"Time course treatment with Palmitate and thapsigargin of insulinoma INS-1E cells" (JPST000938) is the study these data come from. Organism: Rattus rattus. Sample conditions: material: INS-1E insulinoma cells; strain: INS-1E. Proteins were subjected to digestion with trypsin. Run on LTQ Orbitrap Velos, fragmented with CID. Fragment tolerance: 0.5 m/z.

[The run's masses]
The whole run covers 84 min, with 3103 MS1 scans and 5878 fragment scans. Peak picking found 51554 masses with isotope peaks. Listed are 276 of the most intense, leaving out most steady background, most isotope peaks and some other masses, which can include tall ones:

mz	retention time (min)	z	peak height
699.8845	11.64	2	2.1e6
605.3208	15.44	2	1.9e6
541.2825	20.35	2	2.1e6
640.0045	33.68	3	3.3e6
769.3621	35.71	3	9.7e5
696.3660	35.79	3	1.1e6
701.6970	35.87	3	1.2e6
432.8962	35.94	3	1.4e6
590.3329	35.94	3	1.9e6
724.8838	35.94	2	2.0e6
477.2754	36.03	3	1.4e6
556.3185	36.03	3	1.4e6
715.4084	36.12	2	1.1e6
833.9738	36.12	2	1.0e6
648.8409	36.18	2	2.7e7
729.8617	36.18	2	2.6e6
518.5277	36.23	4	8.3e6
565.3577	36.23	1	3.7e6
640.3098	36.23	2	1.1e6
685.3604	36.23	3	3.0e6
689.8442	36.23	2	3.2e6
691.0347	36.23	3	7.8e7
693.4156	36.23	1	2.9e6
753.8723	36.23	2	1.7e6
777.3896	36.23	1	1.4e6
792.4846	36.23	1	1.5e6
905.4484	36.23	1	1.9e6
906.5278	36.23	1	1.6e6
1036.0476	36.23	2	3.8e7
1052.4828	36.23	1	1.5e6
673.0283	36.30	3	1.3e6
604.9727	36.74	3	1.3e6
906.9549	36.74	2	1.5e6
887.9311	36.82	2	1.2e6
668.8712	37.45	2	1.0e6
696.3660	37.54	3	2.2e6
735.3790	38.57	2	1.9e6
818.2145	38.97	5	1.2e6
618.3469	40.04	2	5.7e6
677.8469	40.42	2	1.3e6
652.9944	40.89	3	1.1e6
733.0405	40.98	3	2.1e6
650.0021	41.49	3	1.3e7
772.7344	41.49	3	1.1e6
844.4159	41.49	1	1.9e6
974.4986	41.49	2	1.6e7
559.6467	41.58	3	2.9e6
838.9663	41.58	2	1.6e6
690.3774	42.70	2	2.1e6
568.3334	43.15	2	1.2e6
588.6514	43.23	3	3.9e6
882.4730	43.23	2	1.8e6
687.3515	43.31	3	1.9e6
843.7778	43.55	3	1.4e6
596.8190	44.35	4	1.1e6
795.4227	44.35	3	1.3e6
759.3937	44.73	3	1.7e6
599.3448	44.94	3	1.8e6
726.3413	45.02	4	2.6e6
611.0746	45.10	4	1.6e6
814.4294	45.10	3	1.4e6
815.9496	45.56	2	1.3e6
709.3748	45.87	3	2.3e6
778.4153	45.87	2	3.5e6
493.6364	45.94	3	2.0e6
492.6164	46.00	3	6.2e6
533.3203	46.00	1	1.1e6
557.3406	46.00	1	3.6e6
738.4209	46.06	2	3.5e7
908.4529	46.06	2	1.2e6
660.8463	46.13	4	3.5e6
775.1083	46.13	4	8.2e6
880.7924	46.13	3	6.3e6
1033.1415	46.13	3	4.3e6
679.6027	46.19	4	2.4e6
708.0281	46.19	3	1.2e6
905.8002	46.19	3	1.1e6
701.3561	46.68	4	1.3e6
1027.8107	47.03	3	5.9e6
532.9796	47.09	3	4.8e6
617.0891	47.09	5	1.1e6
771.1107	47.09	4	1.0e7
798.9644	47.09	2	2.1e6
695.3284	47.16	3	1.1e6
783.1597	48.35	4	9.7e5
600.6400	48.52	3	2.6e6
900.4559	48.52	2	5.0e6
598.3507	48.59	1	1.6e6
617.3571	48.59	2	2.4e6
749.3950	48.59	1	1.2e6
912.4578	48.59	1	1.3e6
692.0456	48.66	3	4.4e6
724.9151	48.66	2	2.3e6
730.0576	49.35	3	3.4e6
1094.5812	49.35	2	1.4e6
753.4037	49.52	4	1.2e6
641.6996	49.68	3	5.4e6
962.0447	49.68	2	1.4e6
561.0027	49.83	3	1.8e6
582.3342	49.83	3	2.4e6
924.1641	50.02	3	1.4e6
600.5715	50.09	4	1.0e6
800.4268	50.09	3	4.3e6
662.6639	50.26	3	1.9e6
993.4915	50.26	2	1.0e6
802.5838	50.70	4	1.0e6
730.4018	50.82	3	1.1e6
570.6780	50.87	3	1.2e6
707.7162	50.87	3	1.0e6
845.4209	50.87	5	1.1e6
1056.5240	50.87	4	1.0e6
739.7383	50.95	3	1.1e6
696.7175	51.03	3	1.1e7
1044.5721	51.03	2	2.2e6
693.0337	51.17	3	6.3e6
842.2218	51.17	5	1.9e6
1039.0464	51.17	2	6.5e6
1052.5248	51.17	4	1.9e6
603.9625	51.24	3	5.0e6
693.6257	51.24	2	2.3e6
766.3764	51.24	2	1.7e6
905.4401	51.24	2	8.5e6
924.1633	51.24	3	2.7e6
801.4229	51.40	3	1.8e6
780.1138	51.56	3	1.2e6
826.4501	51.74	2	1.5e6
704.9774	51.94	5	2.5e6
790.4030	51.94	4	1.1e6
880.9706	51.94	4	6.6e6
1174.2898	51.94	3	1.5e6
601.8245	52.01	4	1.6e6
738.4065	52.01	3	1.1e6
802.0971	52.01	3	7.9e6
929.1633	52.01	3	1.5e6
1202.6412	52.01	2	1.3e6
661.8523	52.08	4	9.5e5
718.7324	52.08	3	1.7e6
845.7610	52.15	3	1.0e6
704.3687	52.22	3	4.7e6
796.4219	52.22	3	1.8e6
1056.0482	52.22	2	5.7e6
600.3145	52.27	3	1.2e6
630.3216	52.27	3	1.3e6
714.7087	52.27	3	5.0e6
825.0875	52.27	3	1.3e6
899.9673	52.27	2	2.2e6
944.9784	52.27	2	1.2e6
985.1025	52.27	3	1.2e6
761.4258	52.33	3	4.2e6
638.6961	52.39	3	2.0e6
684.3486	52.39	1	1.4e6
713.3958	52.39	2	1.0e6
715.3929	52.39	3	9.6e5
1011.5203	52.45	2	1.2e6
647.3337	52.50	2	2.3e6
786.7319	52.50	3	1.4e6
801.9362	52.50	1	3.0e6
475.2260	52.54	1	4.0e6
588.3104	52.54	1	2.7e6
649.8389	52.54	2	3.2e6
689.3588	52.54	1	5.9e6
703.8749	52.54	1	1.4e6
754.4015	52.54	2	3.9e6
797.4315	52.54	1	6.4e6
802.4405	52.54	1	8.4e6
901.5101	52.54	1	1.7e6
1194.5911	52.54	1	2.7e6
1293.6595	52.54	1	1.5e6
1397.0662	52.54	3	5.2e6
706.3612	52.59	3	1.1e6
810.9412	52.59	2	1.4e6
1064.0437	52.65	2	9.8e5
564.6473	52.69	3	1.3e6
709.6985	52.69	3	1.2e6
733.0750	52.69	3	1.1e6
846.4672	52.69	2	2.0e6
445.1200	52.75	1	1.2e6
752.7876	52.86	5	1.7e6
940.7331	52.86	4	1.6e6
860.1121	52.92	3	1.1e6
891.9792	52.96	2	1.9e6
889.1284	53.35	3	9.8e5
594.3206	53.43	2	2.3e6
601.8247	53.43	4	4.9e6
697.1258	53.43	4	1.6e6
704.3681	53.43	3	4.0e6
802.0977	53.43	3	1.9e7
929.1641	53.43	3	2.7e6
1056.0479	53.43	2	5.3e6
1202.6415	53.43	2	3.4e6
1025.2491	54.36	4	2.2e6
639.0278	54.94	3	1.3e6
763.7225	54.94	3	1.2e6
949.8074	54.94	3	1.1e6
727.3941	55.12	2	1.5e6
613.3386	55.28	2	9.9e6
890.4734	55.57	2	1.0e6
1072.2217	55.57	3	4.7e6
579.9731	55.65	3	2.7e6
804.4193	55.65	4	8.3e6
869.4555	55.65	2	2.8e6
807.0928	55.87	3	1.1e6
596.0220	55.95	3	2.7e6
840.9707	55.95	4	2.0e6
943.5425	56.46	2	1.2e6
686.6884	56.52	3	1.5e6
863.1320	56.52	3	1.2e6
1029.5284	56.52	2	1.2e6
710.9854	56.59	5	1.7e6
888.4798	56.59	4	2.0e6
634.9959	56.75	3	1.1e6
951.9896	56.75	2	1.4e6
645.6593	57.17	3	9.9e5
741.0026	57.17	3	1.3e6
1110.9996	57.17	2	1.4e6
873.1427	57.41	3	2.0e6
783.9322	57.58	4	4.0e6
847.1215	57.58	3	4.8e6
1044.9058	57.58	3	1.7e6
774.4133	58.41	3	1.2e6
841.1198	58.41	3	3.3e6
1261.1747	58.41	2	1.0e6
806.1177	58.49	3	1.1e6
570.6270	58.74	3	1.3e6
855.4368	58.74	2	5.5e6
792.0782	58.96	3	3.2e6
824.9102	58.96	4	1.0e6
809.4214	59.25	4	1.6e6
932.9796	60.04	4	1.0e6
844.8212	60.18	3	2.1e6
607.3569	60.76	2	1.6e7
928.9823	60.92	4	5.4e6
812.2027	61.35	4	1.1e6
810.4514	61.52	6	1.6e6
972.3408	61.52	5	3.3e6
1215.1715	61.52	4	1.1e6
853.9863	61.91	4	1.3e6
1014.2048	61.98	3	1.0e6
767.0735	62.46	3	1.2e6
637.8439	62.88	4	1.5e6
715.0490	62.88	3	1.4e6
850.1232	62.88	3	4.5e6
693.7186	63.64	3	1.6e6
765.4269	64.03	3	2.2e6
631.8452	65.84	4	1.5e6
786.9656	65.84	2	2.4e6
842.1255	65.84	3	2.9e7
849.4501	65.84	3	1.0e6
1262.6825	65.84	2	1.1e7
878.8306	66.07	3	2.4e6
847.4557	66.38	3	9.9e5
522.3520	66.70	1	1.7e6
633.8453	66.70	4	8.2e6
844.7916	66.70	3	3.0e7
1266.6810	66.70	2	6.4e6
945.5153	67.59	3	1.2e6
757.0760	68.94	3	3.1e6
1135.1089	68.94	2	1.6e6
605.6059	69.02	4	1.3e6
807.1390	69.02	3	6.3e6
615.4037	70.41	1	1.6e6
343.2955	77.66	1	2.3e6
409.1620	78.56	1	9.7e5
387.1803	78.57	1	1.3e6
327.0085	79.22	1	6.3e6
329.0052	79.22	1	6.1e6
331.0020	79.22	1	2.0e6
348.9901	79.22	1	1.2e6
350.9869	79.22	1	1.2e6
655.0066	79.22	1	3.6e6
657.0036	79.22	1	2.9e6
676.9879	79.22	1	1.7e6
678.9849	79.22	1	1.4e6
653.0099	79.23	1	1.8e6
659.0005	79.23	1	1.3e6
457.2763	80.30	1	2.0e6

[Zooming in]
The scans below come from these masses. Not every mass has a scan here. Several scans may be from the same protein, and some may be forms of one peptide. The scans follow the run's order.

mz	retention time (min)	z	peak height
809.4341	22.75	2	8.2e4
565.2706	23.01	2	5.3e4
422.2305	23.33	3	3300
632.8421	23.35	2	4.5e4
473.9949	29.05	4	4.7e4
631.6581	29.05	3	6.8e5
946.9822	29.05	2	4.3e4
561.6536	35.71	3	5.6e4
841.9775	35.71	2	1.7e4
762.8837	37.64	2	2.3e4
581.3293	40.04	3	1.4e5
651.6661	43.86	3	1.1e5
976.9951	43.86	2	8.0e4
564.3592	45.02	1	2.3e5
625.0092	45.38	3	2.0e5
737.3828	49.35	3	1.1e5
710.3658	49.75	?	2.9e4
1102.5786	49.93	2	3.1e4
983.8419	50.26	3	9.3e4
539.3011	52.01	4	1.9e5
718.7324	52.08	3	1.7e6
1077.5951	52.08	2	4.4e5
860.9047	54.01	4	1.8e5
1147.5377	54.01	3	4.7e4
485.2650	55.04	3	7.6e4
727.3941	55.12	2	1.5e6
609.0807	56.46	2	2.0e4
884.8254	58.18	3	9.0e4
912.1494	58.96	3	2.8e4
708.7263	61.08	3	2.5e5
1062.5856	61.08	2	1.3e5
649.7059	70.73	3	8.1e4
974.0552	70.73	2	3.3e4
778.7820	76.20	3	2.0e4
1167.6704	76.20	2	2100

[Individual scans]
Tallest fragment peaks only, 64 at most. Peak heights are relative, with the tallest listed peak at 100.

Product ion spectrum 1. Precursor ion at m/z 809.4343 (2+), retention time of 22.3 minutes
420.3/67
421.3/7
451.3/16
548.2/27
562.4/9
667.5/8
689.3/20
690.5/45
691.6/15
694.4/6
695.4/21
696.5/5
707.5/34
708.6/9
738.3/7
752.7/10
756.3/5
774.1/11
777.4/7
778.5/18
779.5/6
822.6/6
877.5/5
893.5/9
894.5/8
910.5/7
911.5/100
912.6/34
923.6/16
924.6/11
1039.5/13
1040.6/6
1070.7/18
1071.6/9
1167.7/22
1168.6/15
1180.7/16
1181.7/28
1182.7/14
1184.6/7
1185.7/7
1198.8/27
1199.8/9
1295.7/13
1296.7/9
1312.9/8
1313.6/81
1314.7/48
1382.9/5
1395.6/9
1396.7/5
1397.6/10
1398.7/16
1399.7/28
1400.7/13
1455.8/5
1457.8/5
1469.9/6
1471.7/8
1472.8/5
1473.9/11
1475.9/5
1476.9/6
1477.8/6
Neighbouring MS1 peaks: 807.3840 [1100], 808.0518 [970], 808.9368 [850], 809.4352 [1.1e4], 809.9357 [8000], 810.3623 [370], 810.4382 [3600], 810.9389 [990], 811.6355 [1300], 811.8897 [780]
Annotated peaks:
420.3	b1+
421.3	b1+ isotope
451.3	y1+
548.2	b2+
562.4	y2-NH3+
667.5	a3+
689.3	y3-H2O+
690.5	y3-NH3+
691.6	y3-NH3+ isotope
695.4	b3+
696.5	b3+ isotope
707.5	y3+
708.6	y3+ isotope
778.5	b4-H2O+
822.6	y4+
893.5	b5-H2O+
911.5	b5+
912.6	b5+ isotope
923.6	y5+
924.6	y5+ isotope
1039.5	b6+
1040.6	b6+ isotope
1070.7	y6+
1071.6	y6+ isotope
1167.7	b7+
1168.6	b7+ isotope
1180.7	y7-H2O+
1181.7	y7-NH3+
1182.7	y7-NH3+ isotope
1198.8	y7+
1199.8	y7+ isotope
Likeliest peptide: (+304.21)-DQFTDQQK(+304.21) (prob. 0.99)
Protein: Unconventional myosin-Ib (Myo1b, Q05096, Rattus norvegicus)

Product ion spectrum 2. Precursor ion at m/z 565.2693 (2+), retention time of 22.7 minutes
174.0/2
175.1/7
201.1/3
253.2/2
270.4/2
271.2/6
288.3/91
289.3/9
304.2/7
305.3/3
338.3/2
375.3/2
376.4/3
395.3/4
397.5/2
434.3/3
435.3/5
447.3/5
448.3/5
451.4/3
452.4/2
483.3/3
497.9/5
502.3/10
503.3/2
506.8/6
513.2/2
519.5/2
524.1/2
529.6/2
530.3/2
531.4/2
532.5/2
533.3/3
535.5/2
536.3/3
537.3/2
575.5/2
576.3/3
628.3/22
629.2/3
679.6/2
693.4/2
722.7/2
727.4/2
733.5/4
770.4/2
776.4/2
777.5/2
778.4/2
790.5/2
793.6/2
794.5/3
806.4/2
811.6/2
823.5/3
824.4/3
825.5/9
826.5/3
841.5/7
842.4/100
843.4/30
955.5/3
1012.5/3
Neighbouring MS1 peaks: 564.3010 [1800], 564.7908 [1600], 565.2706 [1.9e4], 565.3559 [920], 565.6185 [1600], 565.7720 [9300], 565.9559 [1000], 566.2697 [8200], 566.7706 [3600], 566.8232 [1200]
Annotated peaks: no assignments
Likeliest peptide: no peptide assigned

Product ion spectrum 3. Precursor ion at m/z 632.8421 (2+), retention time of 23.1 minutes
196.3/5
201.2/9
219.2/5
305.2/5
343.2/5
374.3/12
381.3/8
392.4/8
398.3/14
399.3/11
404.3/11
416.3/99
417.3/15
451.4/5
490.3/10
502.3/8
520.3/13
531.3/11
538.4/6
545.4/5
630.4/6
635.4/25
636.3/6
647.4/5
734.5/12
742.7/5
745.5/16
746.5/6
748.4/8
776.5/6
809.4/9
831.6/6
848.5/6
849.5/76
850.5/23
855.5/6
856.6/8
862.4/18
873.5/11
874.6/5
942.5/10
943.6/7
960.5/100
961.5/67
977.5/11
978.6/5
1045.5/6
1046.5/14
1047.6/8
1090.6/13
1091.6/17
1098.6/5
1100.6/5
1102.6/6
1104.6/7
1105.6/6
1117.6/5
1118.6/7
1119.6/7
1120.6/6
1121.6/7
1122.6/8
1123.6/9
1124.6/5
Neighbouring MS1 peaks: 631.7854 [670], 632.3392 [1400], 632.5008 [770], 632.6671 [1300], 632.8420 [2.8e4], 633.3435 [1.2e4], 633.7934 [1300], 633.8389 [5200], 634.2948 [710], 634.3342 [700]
Annotated peaks:
392.4	b1+
398.3	y3-H2O+
416.3	y3+
417.3	y3+ isotope
502.3	b2-H2O+
520.3	b2+
531.3	y4+
630.4	y5+
635.4	b3+
636.3	b3+ isotope
734.5	b4+
745.5	y6+
746.5	y6+ isotope
831.6	b5-H2O+
849.5	b5+
850.5	b5+ isotope
855.5	y7-H2O+
873.5	y7+
874.6	y7+ isotope
960.5	b6-NH3+
961.5	b6-NH3+ isotope
977.5	b6+
978.6	b6+ isotope
1090.6	b7+
Likeliest peptide: (+304.21)-SQDVDQLR (prob. 0.99)
Protein: Sister chromatid cohesion protein PDS5 homolog A (Pds5a, A4L9P7, Rattus norvegicus)

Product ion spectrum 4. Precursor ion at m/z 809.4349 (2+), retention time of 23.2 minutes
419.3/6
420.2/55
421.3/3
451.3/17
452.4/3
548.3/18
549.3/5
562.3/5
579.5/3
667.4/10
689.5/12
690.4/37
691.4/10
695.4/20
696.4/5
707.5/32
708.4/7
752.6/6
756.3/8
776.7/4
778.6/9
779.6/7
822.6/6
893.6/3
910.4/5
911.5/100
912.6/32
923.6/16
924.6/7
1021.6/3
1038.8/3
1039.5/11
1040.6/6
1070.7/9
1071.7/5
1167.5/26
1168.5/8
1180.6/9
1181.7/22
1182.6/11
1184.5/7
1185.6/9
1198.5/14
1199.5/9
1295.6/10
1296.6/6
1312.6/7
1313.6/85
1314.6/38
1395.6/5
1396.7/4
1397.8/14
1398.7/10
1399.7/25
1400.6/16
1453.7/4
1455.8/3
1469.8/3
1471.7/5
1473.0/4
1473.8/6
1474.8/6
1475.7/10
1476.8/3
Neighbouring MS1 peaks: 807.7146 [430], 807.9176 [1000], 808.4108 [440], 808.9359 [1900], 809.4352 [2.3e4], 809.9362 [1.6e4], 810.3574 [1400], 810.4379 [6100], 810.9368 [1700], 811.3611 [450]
The same precursor as scan 1. The peaks in common include scan 1's b3+, b5+, b6+, b7+, y1+, y3+, y5+ and y6+.
Annotated peaks:
420.2	b1+
421.3	b1+ isotope
451.3	y1+
452.4	y1+ isotope
548.3	b2+
549.3	b2+ isotope
562.3	y2-NH3+
579.5	y2+
667.4	a3+
689.5	y3-H2O+
690.4	y3-NH3+
691.4	y3-NH3+ isotope
695.4	b3+
696.4	b3+ isotope
707.5	y3+
708.4	y3+ isotope
893.6	b5-H2O+
911.5	b5+
912.6	b5+ isotope
923.6	y5+
924.6	y5+ isotope
1021.6	b6-H2O+
1039.5	b6+
1040.6	b6+ isotope
1070.7	y6+
1071.7	y6+ isotope
1167.5	b7+
1168.5	b7+ isotope
1180.6	y7-H2O+
1181.7	y7-NH3+
1182.6	y7-NH3+ isotope
Likeliest peptide: (+304.21)-DQFTDQQK(+304.21) (prob. 0.99)
Protein: Unconventional myosin-Ib (Myo1b, Q05096, Rattus norvegicus)

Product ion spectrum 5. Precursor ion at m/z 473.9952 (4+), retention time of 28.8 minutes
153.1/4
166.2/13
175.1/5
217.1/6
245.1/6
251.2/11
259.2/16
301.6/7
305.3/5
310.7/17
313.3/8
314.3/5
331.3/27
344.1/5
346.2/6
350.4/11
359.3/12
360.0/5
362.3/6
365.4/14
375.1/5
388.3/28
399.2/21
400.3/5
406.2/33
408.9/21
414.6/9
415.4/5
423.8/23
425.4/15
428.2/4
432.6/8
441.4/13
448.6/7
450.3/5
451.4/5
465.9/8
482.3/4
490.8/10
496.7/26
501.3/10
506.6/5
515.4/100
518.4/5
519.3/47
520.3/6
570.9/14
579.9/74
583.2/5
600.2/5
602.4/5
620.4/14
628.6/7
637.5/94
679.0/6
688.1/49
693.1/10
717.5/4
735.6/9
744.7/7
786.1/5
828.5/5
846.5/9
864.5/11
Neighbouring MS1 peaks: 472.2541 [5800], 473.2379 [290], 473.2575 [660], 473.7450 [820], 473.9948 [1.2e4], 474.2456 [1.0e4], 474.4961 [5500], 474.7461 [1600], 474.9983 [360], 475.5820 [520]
Annotated peaks:
166.2	y2++
175.1	y1+
259.2	y4++
313.3	y2-H2O+
331.3	y2+
365.4	y6++
406.2	b1+
408.9	y7++
425.4	y11+++
428.2	y3-H2O+
465.9	y8++
496.7	y13+++
501.3	b2-H2O+
515.4	y9++
519.3	b2+
520.3	b2+ isotope
570.9	y10-H2O++
579.9	y10++
602.4	b3-H2O+
620.4	b3+
637.5	y11++
688.1	y12++
717.5	b4-H2O+
735.6	b4+ or y13-H2O++
744.7	y13++
846.5	b5-H2O+
864.5	b5+
Likeliest peptide: (+304.21)-TLTDEVNSPDADRR (prob. 0.99)
Protein: SWI/SNF related, matrix associated, actin dependent regulator of chromatin, subfamily c, member 2 (Smarcc2, D4A510, Rattus norvegicus)

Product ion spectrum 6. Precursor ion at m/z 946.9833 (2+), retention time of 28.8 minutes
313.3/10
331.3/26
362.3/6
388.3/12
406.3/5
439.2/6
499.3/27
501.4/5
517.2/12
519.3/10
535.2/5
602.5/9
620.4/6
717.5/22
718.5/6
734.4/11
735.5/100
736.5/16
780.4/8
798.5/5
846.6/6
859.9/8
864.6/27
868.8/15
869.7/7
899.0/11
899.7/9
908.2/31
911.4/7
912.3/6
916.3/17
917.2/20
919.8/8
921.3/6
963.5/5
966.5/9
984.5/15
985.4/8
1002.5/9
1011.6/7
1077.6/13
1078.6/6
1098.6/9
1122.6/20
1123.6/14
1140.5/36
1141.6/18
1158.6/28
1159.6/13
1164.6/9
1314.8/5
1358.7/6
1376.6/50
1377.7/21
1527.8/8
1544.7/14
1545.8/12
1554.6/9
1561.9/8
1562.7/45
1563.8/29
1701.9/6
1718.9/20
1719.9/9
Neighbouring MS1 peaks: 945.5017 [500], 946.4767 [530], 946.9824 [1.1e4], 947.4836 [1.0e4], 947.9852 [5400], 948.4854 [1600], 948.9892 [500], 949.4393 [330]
The same neutral mass as scan 5, at another charge and at about the same time. Shared peaks include scan 5's b1+, b2+, b3+, b5+ and y2+.
Annotated peaks:
313.3	y2-H2O+
331.3	y2+
406.3	b1+
499.3	y4-H2O+
501.4	b2-H2O+
517.2	y4+
519.3	b2+
602.5	b3-H2O+
620.4	b3+
717.5	b4-H2O+
718.5	b4-H2O+ isotope
735.5	b4+
736.5	b4+ isotope
798.5	y7-H2O+
846.6	b5-H2O+
859.9	b13++
864.6	b5+
963.5	b6+
1011.6	y9-H2O+
1077.6	b7+
1078.6	b7+ isotope
1140.5	y10-H2O+
1158.6	y10+
1159.6	y10+ isotope
1164.6	b8+
1358.7	b10-H2O+
1376.6	b10+
1377.7	b10+ isotope
1544.7	b12-H2O+
1562.7	b12+
1563.8	b12+ isotope
1701.9	b13-NH3+
1718.9	b13+
1719.9	b13+ isotope
Likeliest peptide: (+304.21)-TLTDEVNSPDADRR (prob. 0.99)
Protein: SWI/SNF related, matrix associated, actin dependent regulator of chromatin, subfamily c, member 2 (Smarcc2, D4A510, Rattus norvegicus)

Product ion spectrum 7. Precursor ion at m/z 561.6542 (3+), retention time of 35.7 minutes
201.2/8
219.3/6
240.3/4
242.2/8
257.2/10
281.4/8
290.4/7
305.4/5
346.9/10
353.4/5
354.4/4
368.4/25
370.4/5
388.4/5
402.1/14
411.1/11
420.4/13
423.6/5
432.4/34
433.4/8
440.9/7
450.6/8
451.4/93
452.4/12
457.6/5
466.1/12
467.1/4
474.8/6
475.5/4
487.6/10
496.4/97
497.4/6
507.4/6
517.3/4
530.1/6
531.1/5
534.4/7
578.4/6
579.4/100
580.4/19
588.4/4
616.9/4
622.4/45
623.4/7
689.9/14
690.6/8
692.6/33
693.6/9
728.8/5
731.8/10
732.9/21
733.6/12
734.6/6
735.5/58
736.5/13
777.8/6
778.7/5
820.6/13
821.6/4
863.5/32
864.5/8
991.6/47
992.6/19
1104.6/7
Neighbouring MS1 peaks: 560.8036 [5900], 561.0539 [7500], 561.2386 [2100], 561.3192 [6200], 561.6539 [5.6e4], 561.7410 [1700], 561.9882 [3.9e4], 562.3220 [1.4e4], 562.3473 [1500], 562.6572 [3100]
Annotated peaks:
290.4	y2++
346.9	y3++
368.4	b4++
411.1	y4++
420.4	b1+
432.4	b5++
451.4	y1+
452.4	y1+ isotope
474.8	y5++
487.6	b6-H2O++
496.4	b6++
507.4	b2+
579.4	y2+
580.4	y2+ isotope
616.9	b8++
622.4	b3+
623.4	b3+ isotope
692.6	y3+
693.6	y3+ isotope
735.5	b4+
736.5	b4+ isotope
820.6	y4+
821.6	y4+ isotope
863.5	b5+
864.5	b5+ isotope
991.6	b6+
992.6	b6+ isotope
1104.6	b7+
Likeliest peptide: (+304.21)-DSDIQQLQK(+304.21) (prob. 0.99)
Protein: Mediator of RNA polymerase II transcription subunit 4 (Med4, Q561Q8, Rattus norvegicus)

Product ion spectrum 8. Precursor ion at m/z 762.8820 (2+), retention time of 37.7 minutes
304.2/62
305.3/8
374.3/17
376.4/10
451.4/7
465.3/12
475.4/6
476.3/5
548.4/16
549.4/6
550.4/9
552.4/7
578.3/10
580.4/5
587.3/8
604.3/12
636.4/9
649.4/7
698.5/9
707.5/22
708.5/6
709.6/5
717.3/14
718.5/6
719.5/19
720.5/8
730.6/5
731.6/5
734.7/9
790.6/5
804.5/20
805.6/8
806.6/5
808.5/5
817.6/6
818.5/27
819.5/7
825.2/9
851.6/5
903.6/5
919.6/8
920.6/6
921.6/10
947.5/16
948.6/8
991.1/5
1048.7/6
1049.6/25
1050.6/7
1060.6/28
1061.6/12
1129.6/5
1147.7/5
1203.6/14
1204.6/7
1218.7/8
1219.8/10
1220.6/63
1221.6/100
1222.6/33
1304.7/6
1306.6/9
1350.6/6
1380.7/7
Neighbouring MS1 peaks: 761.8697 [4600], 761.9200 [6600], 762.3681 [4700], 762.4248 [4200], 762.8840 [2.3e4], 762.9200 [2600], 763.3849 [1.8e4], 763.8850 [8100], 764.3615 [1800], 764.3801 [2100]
Annotated peaks:
304.2	y2+
465.3	b1+
476.3	y4+
550.4	a2+
578.3	b2+
587.3	y5-NH3+
604.3	y5+
707.5	b3+
708.5	b3+ isotope
717.3	y6+
718.5	y6+ isotope
808.5	b4+
818.5	y7+
819.5	y7+ isotope
903.6	b5-H2O+
921.6	b5+
947.5	y8+
948.6	y8+ isotope
1049.6	b6+
1050.6	b6+ isotope
1060.6	y9+
1061.6	y9+ isotope
1203.6	b8-H2O+
1204.6	b8-H2O+ isotope
1221.6	b8+
1222.6	b8+ isotope
1350.6	b9+
Likeliest peptide: (+304.21)-C(+57.02)LETLQGDER (prob. 0.99)
Protein: Chromogranin-A (Chga, P10354, Rattus norvegicus)

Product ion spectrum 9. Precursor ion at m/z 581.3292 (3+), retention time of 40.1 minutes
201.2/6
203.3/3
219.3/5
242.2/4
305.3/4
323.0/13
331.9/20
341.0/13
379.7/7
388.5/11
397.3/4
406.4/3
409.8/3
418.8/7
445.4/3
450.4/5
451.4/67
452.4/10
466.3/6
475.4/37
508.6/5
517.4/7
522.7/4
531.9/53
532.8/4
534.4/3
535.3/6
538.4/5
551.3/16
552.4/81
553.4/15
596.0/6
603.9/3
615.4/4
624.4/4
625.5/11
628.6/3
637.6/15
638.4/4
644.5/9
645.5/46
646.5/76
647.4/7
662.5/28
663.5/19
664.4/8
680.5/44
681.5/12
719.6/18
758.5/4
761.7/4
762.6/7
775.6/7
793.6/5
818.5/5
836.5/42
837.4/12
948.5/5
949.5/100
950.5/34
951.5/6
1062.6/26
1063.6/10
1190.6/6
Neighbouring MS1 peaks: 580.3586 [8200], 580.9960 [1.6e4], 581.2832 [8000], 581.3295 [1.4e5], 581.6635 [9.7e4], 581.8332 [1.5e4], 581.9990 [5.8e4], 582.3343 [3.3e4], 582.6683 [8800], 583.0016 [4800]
Annotated peaks:
341.0	y3++
397.3	y4++
406.4	b1+
409.8	b5-H2O++
418.8	b5++
451.4	y1+
452.4	y1+ isotope
466.3	b6-H2O++
475.4	b6++
517.4	b2-H2O+
531.9	b7++
534.4	y2-H2O+
552.4	y2+
553.4	y2+ isotope
637.6	b9-H2O++
646.5	b9++
662.5	y3-H2O+
680.5	y3+
681.5	y3+ isotope
775.6	y4-H2O+
793.6	y4+
818.5	b5-H2O+
836.5	b5+
837.4	b5+ isotope
949.5	b6+
950.5	b6+ isotope
1062.6	b7+
1063.6	b7+ isotope
Likeliest peptide: (+304.21)-TEEGDLLQTK(+304.21) (prob. 0.99)
Protein: Structural maintenance of chromosomes protein (Smc2, D4A5Q2, Rattus norvegicus)

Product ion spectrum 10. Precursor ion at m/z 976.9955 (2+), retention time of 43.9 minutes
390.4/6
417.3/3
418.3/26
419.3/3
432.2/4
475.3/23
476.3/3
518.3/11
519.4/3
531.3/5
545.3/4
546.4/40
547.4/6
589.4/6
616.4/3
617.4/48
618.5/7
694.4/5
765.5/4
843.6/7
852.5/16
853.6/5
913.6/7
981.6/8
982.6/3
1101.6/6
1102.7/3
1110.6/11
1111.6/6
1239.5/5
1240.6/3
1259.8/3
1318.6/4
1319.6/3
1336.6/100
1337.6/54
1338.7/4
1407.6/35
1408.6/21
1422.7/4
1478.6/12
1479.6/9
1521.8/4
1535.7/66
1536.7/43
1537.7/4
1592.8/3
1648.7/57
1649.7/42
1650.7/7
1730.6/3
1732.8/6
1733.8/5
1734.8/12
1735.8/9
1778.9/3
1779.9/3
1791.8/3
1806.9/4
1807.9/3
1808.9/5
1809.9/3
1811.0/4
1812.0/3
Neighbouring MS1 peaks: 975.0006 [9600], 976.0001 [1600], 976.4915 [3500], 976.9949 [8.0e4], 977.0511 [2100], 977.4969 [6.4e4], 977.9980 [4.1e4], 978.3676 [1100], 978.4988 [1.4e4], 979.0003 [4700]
Annotated peaks:
390.4	a1+
418.3	b1+
419.3	b1+ isotope
432.2	y4+
475.3	b2+
476.3	b2+ isotope
518.3	a3+
531.3	y5+
546.4	b3+
547.4	b3+ isotope
589.4	a4+
617.4	b4+
618.5	b4+ isotope
694.4	y6+
765.5	y7+
843.6	b6+
852.5	y8+
853.6	y8+ isotope
981.6	y9+
982.6	y9+ isotope
1101.6	b8+
1102.7	b8+ isotope
1110.6	y10+
1111.6	y10+ isotope
1239.5	y11+
1240.6	y11+ isotope
1259.8	b10+
1318.6	y12-H2O+
1336.6	y12+
1337.6	y12+ isotope
1407.6	y13+
1408.6	y13+ isotope
1422.7	b11+
1478.6	y14+
1479.6	y14+ isotope
1521.8	b12+
1535.7	y15+
1536.7	y15+ isotope
1592.8	b13+
1778.9	b15+
1779.9	b15+ isotope
Likeliest peptide: (+304.21)-LGAAPEEESAYVAGER (prob. 0.99)
Protein: NSFL1 cofactor p47 (Nsfl1c, O35987, Rattus norvegicus)

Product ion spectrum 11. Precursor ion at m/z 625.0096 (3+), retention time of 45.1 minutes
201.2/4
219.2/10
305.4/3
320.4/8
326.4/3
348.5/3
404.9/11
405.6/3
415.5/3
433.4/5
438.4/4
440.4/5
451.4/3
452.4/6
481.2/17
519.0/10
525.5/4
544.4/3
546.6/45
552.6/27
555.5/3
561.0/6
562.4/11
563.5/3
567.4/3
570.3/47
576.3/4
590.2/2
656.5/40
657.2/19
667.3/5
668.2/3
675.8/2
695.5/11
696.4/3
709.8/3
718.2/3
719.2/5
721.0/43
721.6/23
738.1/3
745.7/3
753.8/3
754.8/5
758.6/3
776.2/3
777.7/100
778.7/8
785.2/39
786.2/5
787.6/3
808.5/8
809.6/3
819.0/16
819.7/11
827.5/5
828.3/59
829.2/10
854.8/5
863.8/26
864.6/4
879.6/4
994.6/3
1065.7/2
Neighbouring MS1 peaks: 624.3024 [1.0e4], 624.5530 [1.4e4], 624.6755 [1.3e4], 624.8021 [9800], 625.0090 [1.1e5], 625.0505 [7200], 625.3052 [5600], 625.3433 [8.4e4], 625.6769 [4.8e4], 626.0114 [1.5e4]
Annotated peaks:
201.2	y2-H2O+
219.2	y2+
320.4	y3+
404.9	b4++
433.4	y4+
440.4	b5++
452.4	b1+
562.4	y5+
563.5	y5+ isotope
567.4	b2+
656.5	b6++
695.5	b3+
696.4	b3+ isotope
721.0	b7++
777.7	b8++
808.5	b4+
809.6	b4+ isotope
819.0	b9-H2O++
828.3	b9++
863.8	b10++
879.6	b5+
994.6	y6+
1065.7	y7+
Likeliest peptide: (+304.21)-M(+15.99)DQLAK(+304.21)ELTAE (prob. 0.99)
Protein: Chromogranin-A (Chga, P10354, Rattus norvegicus)

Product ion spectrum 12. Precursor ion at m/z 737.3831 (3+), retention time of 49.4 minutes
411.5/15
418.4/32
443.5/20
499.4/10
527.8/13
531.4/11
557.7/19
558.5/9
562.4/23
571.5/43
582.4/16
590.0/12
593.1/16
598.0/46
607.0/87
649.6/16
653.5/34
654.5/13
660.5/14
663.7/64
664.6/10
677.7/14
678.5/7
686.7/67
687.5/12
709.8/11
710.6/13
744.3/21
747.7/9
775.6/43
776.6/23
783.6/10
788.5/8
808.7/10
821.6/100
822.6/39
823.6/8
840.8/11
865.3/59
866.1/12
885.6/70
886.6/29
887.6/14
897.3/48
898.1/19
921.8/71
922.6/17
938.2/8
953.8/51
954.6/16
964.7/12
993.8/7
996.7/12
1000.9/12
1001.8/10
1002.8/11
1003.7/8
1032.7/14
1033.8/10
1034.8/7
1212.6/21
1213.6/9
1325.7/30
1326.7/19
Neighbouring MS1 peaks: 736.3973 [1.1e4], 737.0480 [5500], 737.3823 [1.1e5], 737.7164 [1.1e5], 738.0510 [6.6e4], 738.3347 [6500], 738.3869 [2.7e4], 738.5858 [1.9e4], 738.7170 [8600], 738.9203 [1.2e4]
Annotated peaks: no assignments
Likeliest peptide: unknown

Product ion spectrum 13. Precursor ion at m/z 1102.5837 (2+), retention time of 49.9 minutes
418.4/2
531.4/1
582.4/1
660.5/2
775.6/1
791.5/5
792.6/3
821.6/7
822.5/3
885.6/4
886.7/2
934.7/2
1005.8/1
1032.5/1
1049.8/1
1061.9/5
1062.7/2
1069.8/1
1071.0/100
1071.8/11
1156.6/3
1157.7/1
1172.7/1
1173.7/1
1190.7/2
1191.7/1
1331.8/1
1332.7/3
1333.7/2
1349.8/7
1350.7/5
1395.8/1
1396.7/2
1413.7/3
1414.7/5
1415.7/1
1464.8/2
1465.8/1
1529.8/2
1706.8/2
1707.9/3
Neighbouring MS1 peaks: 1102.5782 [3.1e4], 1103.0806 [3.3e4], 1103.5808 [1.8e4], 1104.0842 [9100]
Annotated peaks:
885.6	b5-H2O+
1190.7	b8+
1191.7	b8+ isotope
Likeliest peptide: (+304.21)-ILEDQESALPAAM(+31.99)VQPR (prob. 0.35); else none of these (prob. 0.65)
Protein: 6-phosphogluconolactonase (Pgls, P85971, Rattus norvegicus), if the peptide is right

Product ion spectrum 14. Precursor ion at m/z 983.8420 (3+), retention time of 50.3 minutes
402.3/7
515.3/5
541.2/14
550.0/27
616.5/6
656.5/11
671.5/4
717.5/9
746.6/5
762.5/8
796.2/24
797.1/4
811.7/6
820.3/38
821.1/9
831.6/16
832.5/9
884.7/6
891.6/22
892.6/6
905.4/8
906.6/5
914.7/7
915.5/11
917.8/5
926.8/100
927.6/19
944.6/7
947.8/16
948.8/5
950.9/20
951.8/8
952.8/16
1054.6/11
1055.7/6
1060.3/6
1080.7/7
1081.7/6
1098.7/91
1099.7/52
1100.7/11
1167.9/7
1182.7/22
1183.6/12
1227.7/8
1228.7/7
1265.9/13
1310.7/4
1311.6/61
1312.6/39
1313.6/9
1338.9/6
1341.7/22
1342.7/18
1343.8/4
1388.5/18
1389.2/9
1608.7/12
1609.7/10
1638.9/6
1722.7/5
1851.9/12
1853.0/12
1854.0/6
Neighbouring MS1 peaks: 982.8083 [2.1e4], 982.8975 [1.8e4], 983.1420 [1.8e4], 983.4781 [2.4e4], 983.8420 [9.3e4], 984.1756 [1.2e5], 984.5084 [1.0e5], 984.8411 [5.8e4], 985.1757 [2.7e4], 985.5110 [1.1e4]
Annotated peaks:
402.3	y3+
515.3	y4+
550.0	y10++
616.5	y5+
656.5	b8++
671.5	y12++
717.5	y6+
762.5	b4+
796.2	b11-H2O++
820.3	y15++
831.6	y7+
832.5	y7+ isotope
884.7	y16++
891.6	b5+
892.6	b5+ isotope
926.8	b13++
944.6	y8+
1054.6	b6+
1055.7	b6+ isotope
1060.3	b16++
1080.7	y10-H2O+
1098.7	y10+
1099.7	y10+ isotope
1167.9	b18++
1182.7	b7+
1183.6	b7+ isotope
1227.7	y11+
1228.7	y11+ isotope
1265.9	b20-H2O++
1311.6	b8+
1312.6	b8+ isotope
1338.9	b21++
1341.7	y12+
1342.7	y12+ isotope
1388.5	b22++
1608.7	b11+
1609.7	b11+ isotope
1638.9	y15+
1851.9	b13+
1853.0	b13+ isotope
Likeliest peptide: (+304.21)-TNEIEYQEPTVNEPGLNTTLQVR (prob. 0.99)
Protein: Calcium uptake protein 2, mitochondrial (Micu2, F1LMJ8, Rattus norvegicus)

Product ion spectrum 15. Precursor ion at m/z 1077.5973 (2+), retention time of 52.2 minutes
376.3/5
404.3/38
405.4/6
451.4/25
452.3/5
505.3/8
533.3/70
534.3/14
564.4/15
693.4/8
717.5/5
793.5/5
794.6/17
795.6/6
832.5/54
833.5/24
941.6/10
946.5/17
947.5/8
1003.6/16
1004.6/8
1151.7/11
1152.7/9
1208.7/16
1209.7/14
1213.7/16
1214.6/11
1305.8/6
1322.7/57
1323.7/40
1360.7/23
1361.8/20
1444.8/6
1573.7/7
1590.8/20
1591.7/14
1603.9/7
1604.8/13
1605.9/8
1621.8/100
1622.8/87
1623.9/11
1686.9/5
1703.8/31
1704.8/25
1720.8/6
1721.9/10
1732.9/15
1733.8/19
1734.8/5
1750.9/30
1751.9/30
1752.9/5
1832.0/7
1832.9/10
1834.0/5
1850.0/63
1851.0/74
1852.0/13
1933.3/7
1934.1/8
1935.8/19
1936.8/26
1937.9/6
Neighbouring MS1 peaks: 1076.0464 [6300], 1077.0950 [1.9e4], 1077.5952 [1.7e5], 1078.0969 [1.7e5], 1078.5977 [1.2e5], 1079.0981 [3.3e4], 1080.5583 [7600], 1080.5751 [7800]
Annotated peaks:
376.3	a1+
404.3	b1+
405.4	b1+ isotope
451.4	y1+
452.3	y1+ isotope
505.3	a2+
533.3	b2+
534.3	b2+ isotope
564.4	y2+
693.4	y3+
717.5	b4+
794.6	y4+
795.6	y4+ isotope
832.5	b5+
833.5	b5+ isotope
941.6	y5+
946.5	b6+
947.5	b6+ isotope
1003.6	b7+
1004.6	b7+ isotope
1151.7	y7+
1152.7	y7+ isotope
1208.7	y8+
1209.7	y8+ isotope
1213.7	b9+
1214.6	b9+ isotope
1305.8	y9-NH3+
1322.7	y9+
1323.7	y9+ isotope
1360.7	b10+
1361.8	b10+ isotope
1444.8	b11-NH3+
1573.7	b12-NH3+
1590.8	b12+
1591.7	b12+ isotope
1603.9	y12-H2O+
1604.8	y12-NH3+
1605.9	y12-NH3+ isotope
1621.8	y12+
1622.8	y12+ isotope
1686.9	b13-NH3+
1703.8	b13+
1704.8	b13+ isotope
1732.9	y13-H2O+
1733.8	y13-NH3+
1734.8	y13-NH3+ isotope
1750.9	y13+
1751.9	y13+ isotope
Likeliest peptide: (+304.21)-VEPSDNGPLFTELK(+304.21) (prob. 0.99)
Protein: non-specific serine/threonine protein kinase (Vrk1, A0A8I5XW39, Rattus norvegicus)

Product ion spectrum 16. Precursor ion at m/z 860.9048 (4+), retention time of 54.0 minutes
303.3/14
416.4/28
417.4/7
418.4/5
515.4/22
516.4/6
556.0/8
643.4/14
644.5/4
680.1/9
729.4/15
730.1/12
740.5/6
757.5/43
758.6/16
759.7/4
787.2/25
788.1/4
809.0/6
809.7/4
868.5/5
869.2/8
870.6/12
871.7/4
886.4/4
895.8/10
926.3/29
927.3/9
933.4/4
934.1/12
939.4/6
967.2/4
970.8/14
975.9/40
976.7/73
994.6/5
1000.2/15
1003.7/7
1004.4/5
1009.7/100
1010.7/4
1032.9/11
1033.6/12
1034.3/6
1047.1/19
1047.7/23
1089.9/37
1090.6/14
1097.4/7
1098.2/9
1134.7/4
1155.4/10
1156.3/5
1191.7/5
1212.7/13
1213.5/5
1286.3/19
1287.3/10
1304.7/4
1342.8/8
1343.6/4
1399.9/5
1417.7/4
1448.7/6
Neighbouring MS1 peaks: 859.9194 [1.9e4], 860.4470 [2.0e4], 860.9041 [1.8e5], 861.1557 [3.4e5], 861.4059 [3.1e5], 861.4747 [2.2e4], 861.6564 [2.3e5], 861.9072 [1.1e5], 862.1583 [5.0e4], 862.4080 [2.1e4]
Annotated peaks:
303.3	y2+
416.4	y3+
417.4	y3+ isotope
515.4	y4+
516.4	y4+ isotope
556.0	b6++
643.4	y5+
644.5	y5+ isotope
680.1	b8++
729.4	b9++
740.5	y6-NH3+
757.5	y6+
758.6	y6+ isotope
787.2	b10++ or y13-H2O++
868.5	b11++
870.6	y7+
871.7	y7+ isotope
895.8	b19+++
926.3	b12++ or y15-H2O++
975.9	b13++
1032.9	b14++ or y17-H2O++
1047.1	b23+++
1089.9	b24+++
1155.4	b16++
1212.7	b17++
1286.3	b18++
1342.8	b19++
1399.9	b20++
Likeliest peptide: (+304.21)-HRFSYDTFVDYDVDEDDM(+15.99)INQVLQR (prob. 0.99)
Protein: E3 ubiquitin-protein ligase RNF114 (Rnf114, Q6J2U6, Rattus norvegicus)

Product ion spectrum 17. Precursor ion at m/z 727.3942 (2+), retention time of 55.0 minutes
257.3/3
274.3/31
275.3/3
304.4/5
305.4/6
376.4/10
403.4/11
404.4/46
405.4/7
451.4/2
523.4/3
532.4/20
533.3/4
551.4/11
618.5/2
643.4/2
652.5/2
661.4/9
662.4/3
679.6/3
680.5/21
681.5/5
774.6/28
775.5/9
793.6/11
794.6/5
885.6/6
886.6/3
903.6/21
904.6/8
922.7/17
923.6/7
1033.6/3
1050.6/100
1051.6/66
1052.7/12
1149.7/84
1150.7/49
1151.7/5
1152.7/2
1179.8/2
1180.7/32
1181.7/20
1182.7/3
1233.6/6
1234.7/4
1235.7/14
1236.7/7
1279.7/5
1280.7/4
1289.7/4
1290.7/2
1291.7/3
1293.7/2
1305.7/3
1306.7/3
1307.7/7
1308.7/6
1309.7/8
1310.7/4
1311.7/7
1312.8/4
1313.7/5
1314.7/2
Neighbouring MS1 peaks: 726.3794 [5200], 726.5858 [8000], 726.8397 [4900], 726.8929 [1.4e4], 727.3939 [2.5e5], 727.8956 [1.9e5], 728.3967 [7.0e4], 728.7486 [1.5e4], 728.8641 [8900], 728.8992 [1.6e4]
Annotated peaks:
257.3	y2-NH3+
274.3	y2+
376.4	a1+
403.4	y3+
404.4	b1+
405.4	b1+ isotope
523.4	a2+
532.4	y4+
533.3	y4+ isotope
551.4	b2+
643.4	y5-H2O+
652.5	a3+
661.4	y5+
680.5	b3+
681.5	b3+ isotope
774.6	y6+
775.5	y6+ isotope
793.6	b4+
794.6	b4+ isotope
885.6	y7-H2O+
903.6	y7+
922.7	b5+
923.6	b5+ isotope
1050.6	y8+
1180.7	b7+
1181.7	b7+ isotope
1279.7	b8+
1280.7	b8+ isotope
Likeliest peptide: (+304.21)-VFELEEEVR (prob. 0.99)
Protein: WD repeat-containing protein 18 (Wdr18, Q499N3, Rattus norvegicus)

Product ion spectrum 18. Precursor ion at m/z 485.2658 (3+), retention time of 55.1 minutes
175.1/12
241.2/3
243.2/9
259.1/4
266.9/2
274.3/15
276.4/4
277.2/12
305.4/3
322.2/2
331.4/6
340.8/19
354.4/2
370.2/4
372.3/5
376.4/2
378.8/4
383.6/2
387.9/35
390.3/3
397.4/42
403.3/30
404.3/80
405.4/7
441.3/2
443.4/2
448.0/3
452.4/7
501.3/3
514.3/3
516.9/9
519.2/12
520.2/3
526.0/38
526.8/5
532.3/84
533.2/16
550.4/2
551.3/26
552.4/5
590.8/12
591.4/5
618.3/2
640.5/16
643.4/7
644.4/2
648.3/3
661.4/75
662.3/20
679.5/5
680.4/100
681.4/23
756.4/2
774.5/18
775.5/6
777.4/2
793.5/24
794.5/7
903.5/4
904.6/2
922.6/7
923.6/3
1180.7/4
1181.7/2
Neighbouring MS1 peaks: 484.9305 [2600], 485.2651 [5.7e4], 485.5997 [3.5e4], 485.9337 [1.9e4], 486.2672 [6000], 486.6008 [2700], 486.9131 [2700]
Same neutral mass as scan 17, at another charge and at about the same time. Recurring here: scan 17's b5+, b7+, y2+, y3+, y4+, y5+, y6+ and y7+.
Annotated peaks:
175.1	y1+
274.3	y2+
322.2	y5-H2O++
331.4	y5++
340.8	b3++
376.4	a1+
378.8	y6-H2O++
387.9	y6++
397.4	b4++
403.3	y3+
404.3	b1+
405.4	b1+ isotope
443.4	y7-H2O++
452.4	y7++
514.3	y4-H2O+
516.9	y8-H2O++
526.0	y8++
532.3	y4+
533.2	y4+ isotope
551.3	b2+
552.4	b2+ isotope
590.8	b7++
640.5	b8++
643.4	y5-H2O+
661.4	y5+
662.3	y5+ isotope
680.4	b3+
681.4	b3+ isotope
774.5	y6+
793.5	b4+
794.5	b4+ isotope
903.5	y7+
922.6	b5+
923.6	b5+ isotope
1180.7	b7+
1181.7	b7+ isotope
Likeliest peptide: (+304.21)-VFELEEEVR (prob. 0.99)
Protein: WD repeat-containing protein 18 (Wdr18, Q499N3, Rattus norvegicus)

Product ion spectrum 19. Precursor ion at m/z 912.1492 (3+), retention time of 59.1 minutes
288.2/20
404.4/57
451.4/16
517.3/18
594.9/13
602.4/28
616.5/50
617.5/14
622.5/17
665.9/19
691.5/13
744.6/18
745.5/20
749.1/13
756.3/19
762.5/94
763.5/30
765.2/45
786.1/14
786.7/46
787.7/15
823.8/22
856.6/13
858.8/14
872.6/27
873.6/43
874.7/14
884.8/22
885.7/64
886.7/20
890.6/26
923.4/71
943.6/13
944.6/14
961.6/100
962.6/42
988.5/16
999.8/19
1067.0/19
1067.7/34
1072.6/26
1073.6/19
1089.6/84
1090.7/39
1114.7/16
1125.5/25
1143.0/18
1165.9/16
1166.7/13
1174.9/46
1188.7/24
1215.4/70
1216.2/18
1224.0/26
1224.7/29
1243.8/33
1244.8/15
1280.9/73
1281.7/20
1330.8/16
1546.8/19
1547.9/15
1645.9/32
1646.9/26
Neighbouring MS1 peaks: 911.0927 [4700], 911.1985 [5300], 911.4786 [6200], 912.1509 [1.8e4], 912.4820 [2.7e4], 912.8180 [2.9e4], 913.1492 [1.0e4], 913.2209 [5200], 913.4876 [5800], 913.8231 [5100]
Annotated peaks:
288.2	y2+
404.4	b1+
517.3	b2+
594.9	y10++
602.4	y5+
616.5	b3+
617.5	b3+ isotope
622.5	b9++
744.6	y6-H2O+
745.5	y6-NH3+
762.5	y6+
763.5	y6+ isotope
765.2	b12-H2O++
786.7	b5+
787.7	b5+ isotope
823.8	b13++
872.6	y7-H2O+
885.7	b6+
886.7	b6+ isotope
890.6	y7+
923.4	b15++
943.6	y8-H2O+
944.6	y8-NH3+
961.6	y8+
962.6	y8+ isotope
999.8	b7+
1067.0	b17++
1072.6	y9-NH3+
1073.6	y9-NH3+ isotope
1089.6	y9+
1090.7	y9+ isotope
1114.7	b8+
1165.9	b19-H2O++ or y21++
1174.9	b19++
1188.7	y10+
1215.4	b20-H2O++
1243.8	b9+
1244.8	b9+ isotope
1280.9	b21++
1330.8	b10+
1546.8	b12+
1547.9	b12+ isotope
1645.9	b13+
1646.9	b13+ isotope
Likeliest peptide: (+304.21)-VLVGLVNDESSEVQAQC(+57.02)NTVLR (prob. 0.99)
Protein: TELO2-interacting protein 1 homolog (Tti1, A6JWU6, Rattus norvegicus)

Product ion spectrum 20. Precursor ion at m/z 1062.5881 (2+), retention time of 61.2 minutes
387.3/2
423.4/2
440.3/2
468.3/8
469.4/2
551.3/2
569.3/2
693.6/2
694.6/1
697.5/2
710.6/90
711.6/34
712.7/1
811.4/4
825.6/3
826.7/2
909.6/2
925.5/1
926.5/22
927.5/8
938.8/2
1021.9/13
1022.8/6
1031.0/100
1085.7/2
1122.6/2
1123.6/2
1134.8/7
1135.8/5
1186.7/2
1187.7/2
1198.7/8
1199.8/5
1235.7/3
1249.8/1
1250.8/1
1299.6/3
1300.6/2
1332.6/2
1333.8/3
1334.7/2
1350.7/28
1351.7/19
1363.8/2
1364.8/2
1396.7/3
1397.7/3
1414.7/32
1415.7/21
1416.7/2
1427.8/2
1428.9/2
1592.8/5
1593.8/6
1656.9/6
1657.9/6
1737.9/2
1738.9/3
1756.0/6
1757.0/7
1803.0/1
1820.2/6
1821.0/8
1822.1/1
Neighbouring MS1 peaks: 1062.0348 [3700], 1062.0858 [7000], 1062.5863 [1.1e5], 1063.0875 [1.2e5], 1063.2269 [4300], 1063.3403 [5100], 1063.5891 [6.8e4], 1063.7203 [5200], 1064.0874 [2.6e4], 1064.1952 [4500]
Annotated peaks:
387.3	y3+
440.3	a1+
468.3	b1+
469.4	b1+ isotope
693.6	y6-NH3+
697.5	b3+
710.6	y6+
711.6	y6+ isotope
811.4	b4+
825.6	y7+
826.7	y7+ isotope
926.5	b5+
927.5	b5+ isotope
1186.7	b7+
1187.7	b7+ isotope
1198.7	y10+
1199.8	y10+ isotope
1299.6	b8+
1300.6	b8+ isotope
1396.7	b9-H2O+
1414.7	b9+
1415.7	b9+ isotope
1427.8	y12+
1428.9	y12+ isotope
1656.9	y14+
1657.9	y14+ isotope
1737.9	b12+
1738.9	b12+ isotope
1820.2	b13-NH3+
1821.0	b13-NH3+ isotope
Likeliest peptide: (+304.21)-YTQNDLM(+15.99)IDPLIVLR (prob. 0.99)
Protein: BRCA1 interacting helicase 1 (Ints2, A0A096MJ28, Rattus norvegicus)

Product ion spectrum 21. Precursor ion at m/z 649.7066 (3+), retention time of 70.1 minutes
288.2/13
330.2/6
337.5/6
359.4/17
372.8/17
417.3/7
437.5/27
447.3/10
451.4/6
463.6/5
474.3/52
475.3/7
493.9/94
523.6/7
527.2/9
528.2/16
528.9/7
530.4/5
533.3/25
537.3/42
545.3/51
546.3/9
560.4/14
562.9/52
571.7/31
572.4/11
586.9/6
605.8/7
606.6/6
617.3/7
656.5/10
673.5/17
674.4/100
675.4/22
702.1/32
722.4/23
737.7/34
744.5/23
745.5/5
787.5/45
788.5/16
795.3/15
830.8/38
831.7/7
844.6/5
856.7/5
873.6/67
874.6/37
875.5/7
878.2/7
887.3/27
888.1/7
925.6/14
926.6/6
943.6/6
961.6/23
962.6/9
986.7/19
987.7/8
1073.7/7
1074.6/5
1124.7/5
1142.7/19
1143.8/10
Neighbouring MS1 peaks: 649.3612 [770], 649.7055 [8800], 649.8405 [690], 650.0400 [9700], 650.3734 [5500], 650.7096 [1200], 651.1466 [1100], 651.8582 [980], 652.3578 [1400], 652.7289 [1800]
Annotated peaks:
288.2	y2+
359.4	y3+
372.8	b5++
447.3	b2+
474.3	y4+
475.3	y4+ isotope
493.9	b7++
537.3	b8++
545.3	y5+
546.3	y5+ isotope
560.4	b3+
656.5	y6-H2O+ or b4-NH3+
673.5	b4+
674.4	y6+
675.4	y6+ isotope
702.1	b11++
737.7	b12++
744.5	b5+
745.5	b5+ isotope
787.5	y7+
788.5	y7+ isotope
795.3	b13++
830.8	b14++
873.6	b6+
878.2	b15-H2O++
887.3	b15++
943.6	y9-H2O+
961.6	y9+
962.6	y9+ isotope
986.7	b7+
987.7	b7+ isotope
1073.7	b8+
1142.7	b9-H2O+
1143.8	b9-H2O+ isotope
Likeliest peptide: (+304.21)-AALLAELSSLEADALR (prob. 0.99)
Protein: UDP-N-acetylhexosamine pyrophosphorylase-like protein 1 (Uap1l1, B5DEH4, Rattus norvegicus)

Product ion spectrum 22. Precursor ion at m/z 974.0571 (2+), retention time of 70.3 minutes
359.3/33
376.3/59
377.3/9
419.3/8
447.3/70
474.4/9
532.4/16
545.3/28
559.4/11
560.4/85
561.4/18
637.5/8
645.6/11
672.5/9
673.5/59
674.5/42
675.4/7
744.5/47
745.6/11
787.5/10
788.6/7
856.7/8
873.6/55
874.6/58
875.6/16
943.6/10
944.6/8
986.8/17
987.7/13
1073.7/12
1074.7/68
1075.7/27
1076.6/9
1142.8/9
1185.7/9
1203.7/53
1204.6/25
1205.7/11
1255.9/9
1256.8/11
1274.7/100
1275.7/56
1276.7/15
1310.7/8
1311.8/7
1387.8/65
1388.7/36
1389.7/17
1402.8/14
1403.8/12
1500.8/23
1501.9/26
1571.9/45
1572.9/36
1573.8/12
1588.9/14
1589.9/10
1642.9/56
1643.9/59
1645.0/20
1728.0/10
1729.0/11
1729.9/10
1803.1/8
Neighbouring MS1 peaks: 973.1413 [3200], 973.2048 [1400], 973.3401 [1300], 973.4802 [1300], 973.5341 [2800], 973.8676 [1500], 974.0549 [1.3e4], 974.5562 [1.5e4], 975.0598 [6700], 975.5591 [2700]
The same neutral mass as scan 21, in a different charge state and at about the same time. The peaks in common include scan 21's b5+, b6+, b7+, b8+, y3+, y4+, y5+ and y7+.
Annotated peaks:
359.3	y3+
376.3	b1+
377.3	b1+ isotope
419.3	a2+
447.3	b2+
474.4	y4+
532.4	a3+
545.3	y5+
560.4	b3+
561.4	b3+ isotope
645.6	a4+
673.5	b4+
744.5	b5+
745.6	b5+ isotope
787.5	y7+
873.6	b6+
874.6	y8+
875.6	y8+ isotope
986.8	b7+
987.7	b7+ isotope
1073.7	b8+
1074.7	y10+
1075.7	y10+ isotope
1185.7	y11-H2O+
1203.7	y11+
1204.6	y11+ isotope
1255.9	b10-H2O+
1256.8	y12-H2O+ or b10-NH3+
1274.7	y12+
1275.7	y12+ isotope
1387.8	y13+
1388.7	y13+ isotope
1402.8	b11+
1403.8	b11+ isotope
1500.8	y14+
1501.9	y14+ isotope
1571.9	y15+
1572.9	y15+ isotope
1588.9	b13+
1589.9	b13+ isotope
Likeliest peptide: (+304.21)-AALLAELSSLEADALR (prob. 0.99)
Protein: UDP-N-acetylhexosamine pyrophosphorylase-like protein 1 (Uap1l1, B5DEH4, Rattus norvegicus)

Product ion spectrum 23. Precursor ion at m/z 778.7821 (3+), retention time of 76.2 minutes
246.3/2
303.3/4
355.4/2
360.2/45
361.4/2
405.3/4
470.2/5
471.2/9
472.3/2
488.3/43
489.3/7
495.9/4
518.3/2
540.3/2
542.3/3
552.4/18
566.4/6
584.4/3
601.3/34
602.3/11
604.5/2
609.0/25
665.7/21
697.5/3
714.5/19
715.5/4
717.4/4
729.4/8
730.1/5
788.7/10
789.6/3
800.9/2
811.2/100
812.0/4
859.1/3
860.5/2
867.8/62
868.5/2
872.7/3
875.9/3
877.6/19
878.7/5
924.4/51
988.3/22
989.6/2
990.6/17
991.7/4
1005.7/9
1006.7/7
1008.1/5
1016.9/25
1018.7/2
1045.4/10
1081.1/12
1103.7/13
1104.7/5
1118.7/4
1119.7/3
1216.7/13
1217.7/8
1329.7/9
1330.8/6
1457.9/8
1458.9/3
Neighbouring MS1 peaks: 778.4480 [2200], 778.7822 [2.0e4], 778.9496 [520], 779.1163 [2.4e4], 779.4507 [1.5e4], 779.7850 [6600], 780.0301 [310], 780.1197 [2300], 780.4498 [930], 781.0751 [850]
Annotated peaks:
246.3	y2+
303.3	y3+
360.2	y4+
361.4	y4+ isotope
470.2	y5-H2O+
471.2	y5-NH3+
472.3	y5-NH3+ isotope
488.3	y5+
552.4	b8++
584.4	y6-NH3+
601.3	y6+
602.3	y6+ isotope
604.5	b3+
609.0	b9++
665.7	b10++
697.5	y7-NH3+
714.5	y7+
715.5	y7+ isotope
717.4	b4+
729.4	b11++
788.7	b5+
789.6	b5+ isotope
811.2	b12++
860.5	y8-NH3+
867.8	b13++
877.6	y8+
878.7	y8+ isotope
924.4	b14++
988.3	b15++
990.6	b7+
991.7	b7+ isotope
1005.7	y9+
1006.7	y9+ isotope
1016.9	b16++
1045.4	b17++
1103.7	b8+
1104.7	b8+ isotope
1118.7	y10+
1119.7	y10+ isotope
1216.7	b9+
1217.7	b9+ isotope
1457.9	b11+
1458.9	b11+ isotope
Likeliest peptide: (+304.21)-LADLASDLLLQYLLQGGAR (prob. 0.99)
Protein: Neurosecretory protein VGF (Vgf, P20156, Rattus norvegicus)

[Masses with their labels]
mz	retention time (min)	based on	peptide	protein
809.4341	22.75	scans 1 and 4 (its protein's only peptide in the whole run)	(+304.21)-DQFTDQQK(+304.21)	Myo1b (rests on one peptide)
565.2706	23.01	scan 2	no label	-
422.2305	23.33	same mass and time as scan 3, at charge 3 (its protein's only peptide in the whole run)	(+304.21)-SQDVDQLR	Pds5a (rests on one peptide)
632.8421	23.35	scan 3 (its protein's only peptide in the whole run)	(+304.21)-SQDVDQLR	Pds5a (rests on one peptide)
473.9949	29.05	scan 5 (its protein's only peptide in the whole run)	(+304.21)-TLTDEVNSPDADRR	Smarcc2 (rests on one peptide)
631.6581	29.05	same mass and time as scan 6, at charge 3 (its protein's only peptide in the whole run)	(+304.21)-TLTDEVNSPDADRR	Smarcc2 (rests on one peptide)
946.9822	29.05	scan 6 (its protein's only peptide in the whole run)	(+304.21)-TLTDEVNSPDADRR	Smarcc2 (rests on one peptide)
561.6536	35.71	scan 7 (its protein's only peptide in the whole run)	(+304.21)-DSDIQQLQK(+304.21)	Med4 (rests on one peptide)
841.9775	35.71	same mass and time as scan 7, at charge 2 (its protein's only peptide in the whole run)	(+304.21)-DSDIQQLQK(+304.21)	Med4 (rests on one peptide)
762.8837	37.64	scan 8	(+304.21)-C(+57.02)LETLQGDER	Chga
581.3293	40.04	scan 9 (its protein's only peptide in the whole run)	(+304.21)-TEEGDLLQTK(+304.21)	Smc2 (rests on one peptide)
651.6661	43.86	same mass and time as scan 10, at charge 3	(+304.21)-LGAAPEEESAYVAGER	Nsfl1c
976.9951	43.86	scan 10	(+304.21)-LGAAPEEESAYVAGER	Nsfl1c
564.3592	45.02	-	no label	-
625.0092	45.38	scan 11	(+304.21)-M(+15.99)DQLAK(+304.21)ELTAE	Chga
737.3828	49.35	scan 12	no label	-
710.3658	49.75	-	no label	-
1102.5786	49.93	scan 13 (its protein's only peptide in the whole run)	(+304.21)-ILEDQESALPAAM(+31.99)VQPR (only a guess)	Pgls, if the peptide is right (rests on one peptide)
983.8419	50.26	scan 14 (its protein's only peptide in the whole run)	(+304.21)-TNEIEYQEPTVNEPGLNTTLQVR	Micu2 (rests on one peptide)
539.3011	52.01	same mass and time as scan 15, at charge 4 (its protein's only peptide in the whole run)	(+304.21)-VEPSDNGPLFTELK(+304.21)	Vrk1 (rests on one peptide)
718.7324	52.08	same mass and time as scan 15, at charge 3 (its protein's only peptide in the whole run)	(+304.21)-VEPSDNGPLFTELK(+304.21)	Vrk1 (rests on one peptide)
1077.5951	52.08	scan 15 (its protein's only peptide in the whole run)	(+304.21)-VEPSDNGPLFTELK(+304.21)	Vrk1 (rests on one peptide)
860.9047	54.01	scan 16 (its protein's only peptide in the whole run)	(+304.21)-HRFSYDTFVDYDVDEDDM(+15.99)INQVLQR	Rnf114 (rests on one peptide)
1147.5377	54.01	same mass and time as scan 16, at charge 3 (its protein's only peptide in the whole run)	(+304.21)-HRFSYDTFVDYDVDEDDM(+15.99)INQVLQR	Rnf114 (rests on one peptide)
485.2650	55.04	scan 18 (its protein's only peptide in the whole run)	(+304.21)-VFELEEEVR	Wdr18 (rests on one peptide)
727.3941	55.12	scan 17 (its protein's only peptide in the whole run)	(+304.21)-VFELEEEVR	Wdr18 (rests on one peptide)
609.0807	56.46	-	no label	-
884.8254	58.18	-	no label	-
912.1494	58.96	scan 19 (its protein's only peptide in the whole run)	(+304.21)-VLVGLVNDESSEVQAQC(+57.02)NTVLR	Tti1 (rests on one peptide)
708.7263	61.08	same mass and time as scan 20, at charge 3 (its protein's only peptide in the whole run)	(+304.21)-YTQNDLM(+15.99)IDPLIVLR	Ints2 (rests on one peptide)
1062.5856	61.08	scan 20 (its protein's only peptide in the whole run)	(+304.21)-YTQNDLM(+15.99)IDPLIVLR	Ints2 (rests on one peptide)
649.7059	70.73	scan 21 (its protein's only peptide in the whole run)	(+304.21)-AALLAELSSLEADALR	Uap1l1 (rests on one peptide)
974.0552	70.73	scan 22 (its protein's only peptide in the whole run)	(+304.21)-AALLAELSSLEADALR	Uap1l1 (rests on one peptide)
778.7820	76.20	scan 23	(+304.21)-LADLASDLLLQYLLQGGAR	Vgf
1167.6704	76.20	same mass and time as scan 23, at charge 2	(+304.21)-LADLASDLLLQYLLQGGAR	Vgf

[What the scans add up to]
- Scans 8 and 11: 2 peptides of Chromogranin-A (Chga, P10354, Rattus norvegicus). These scans cover residues 56-65 and 364-374 of its 466 residues.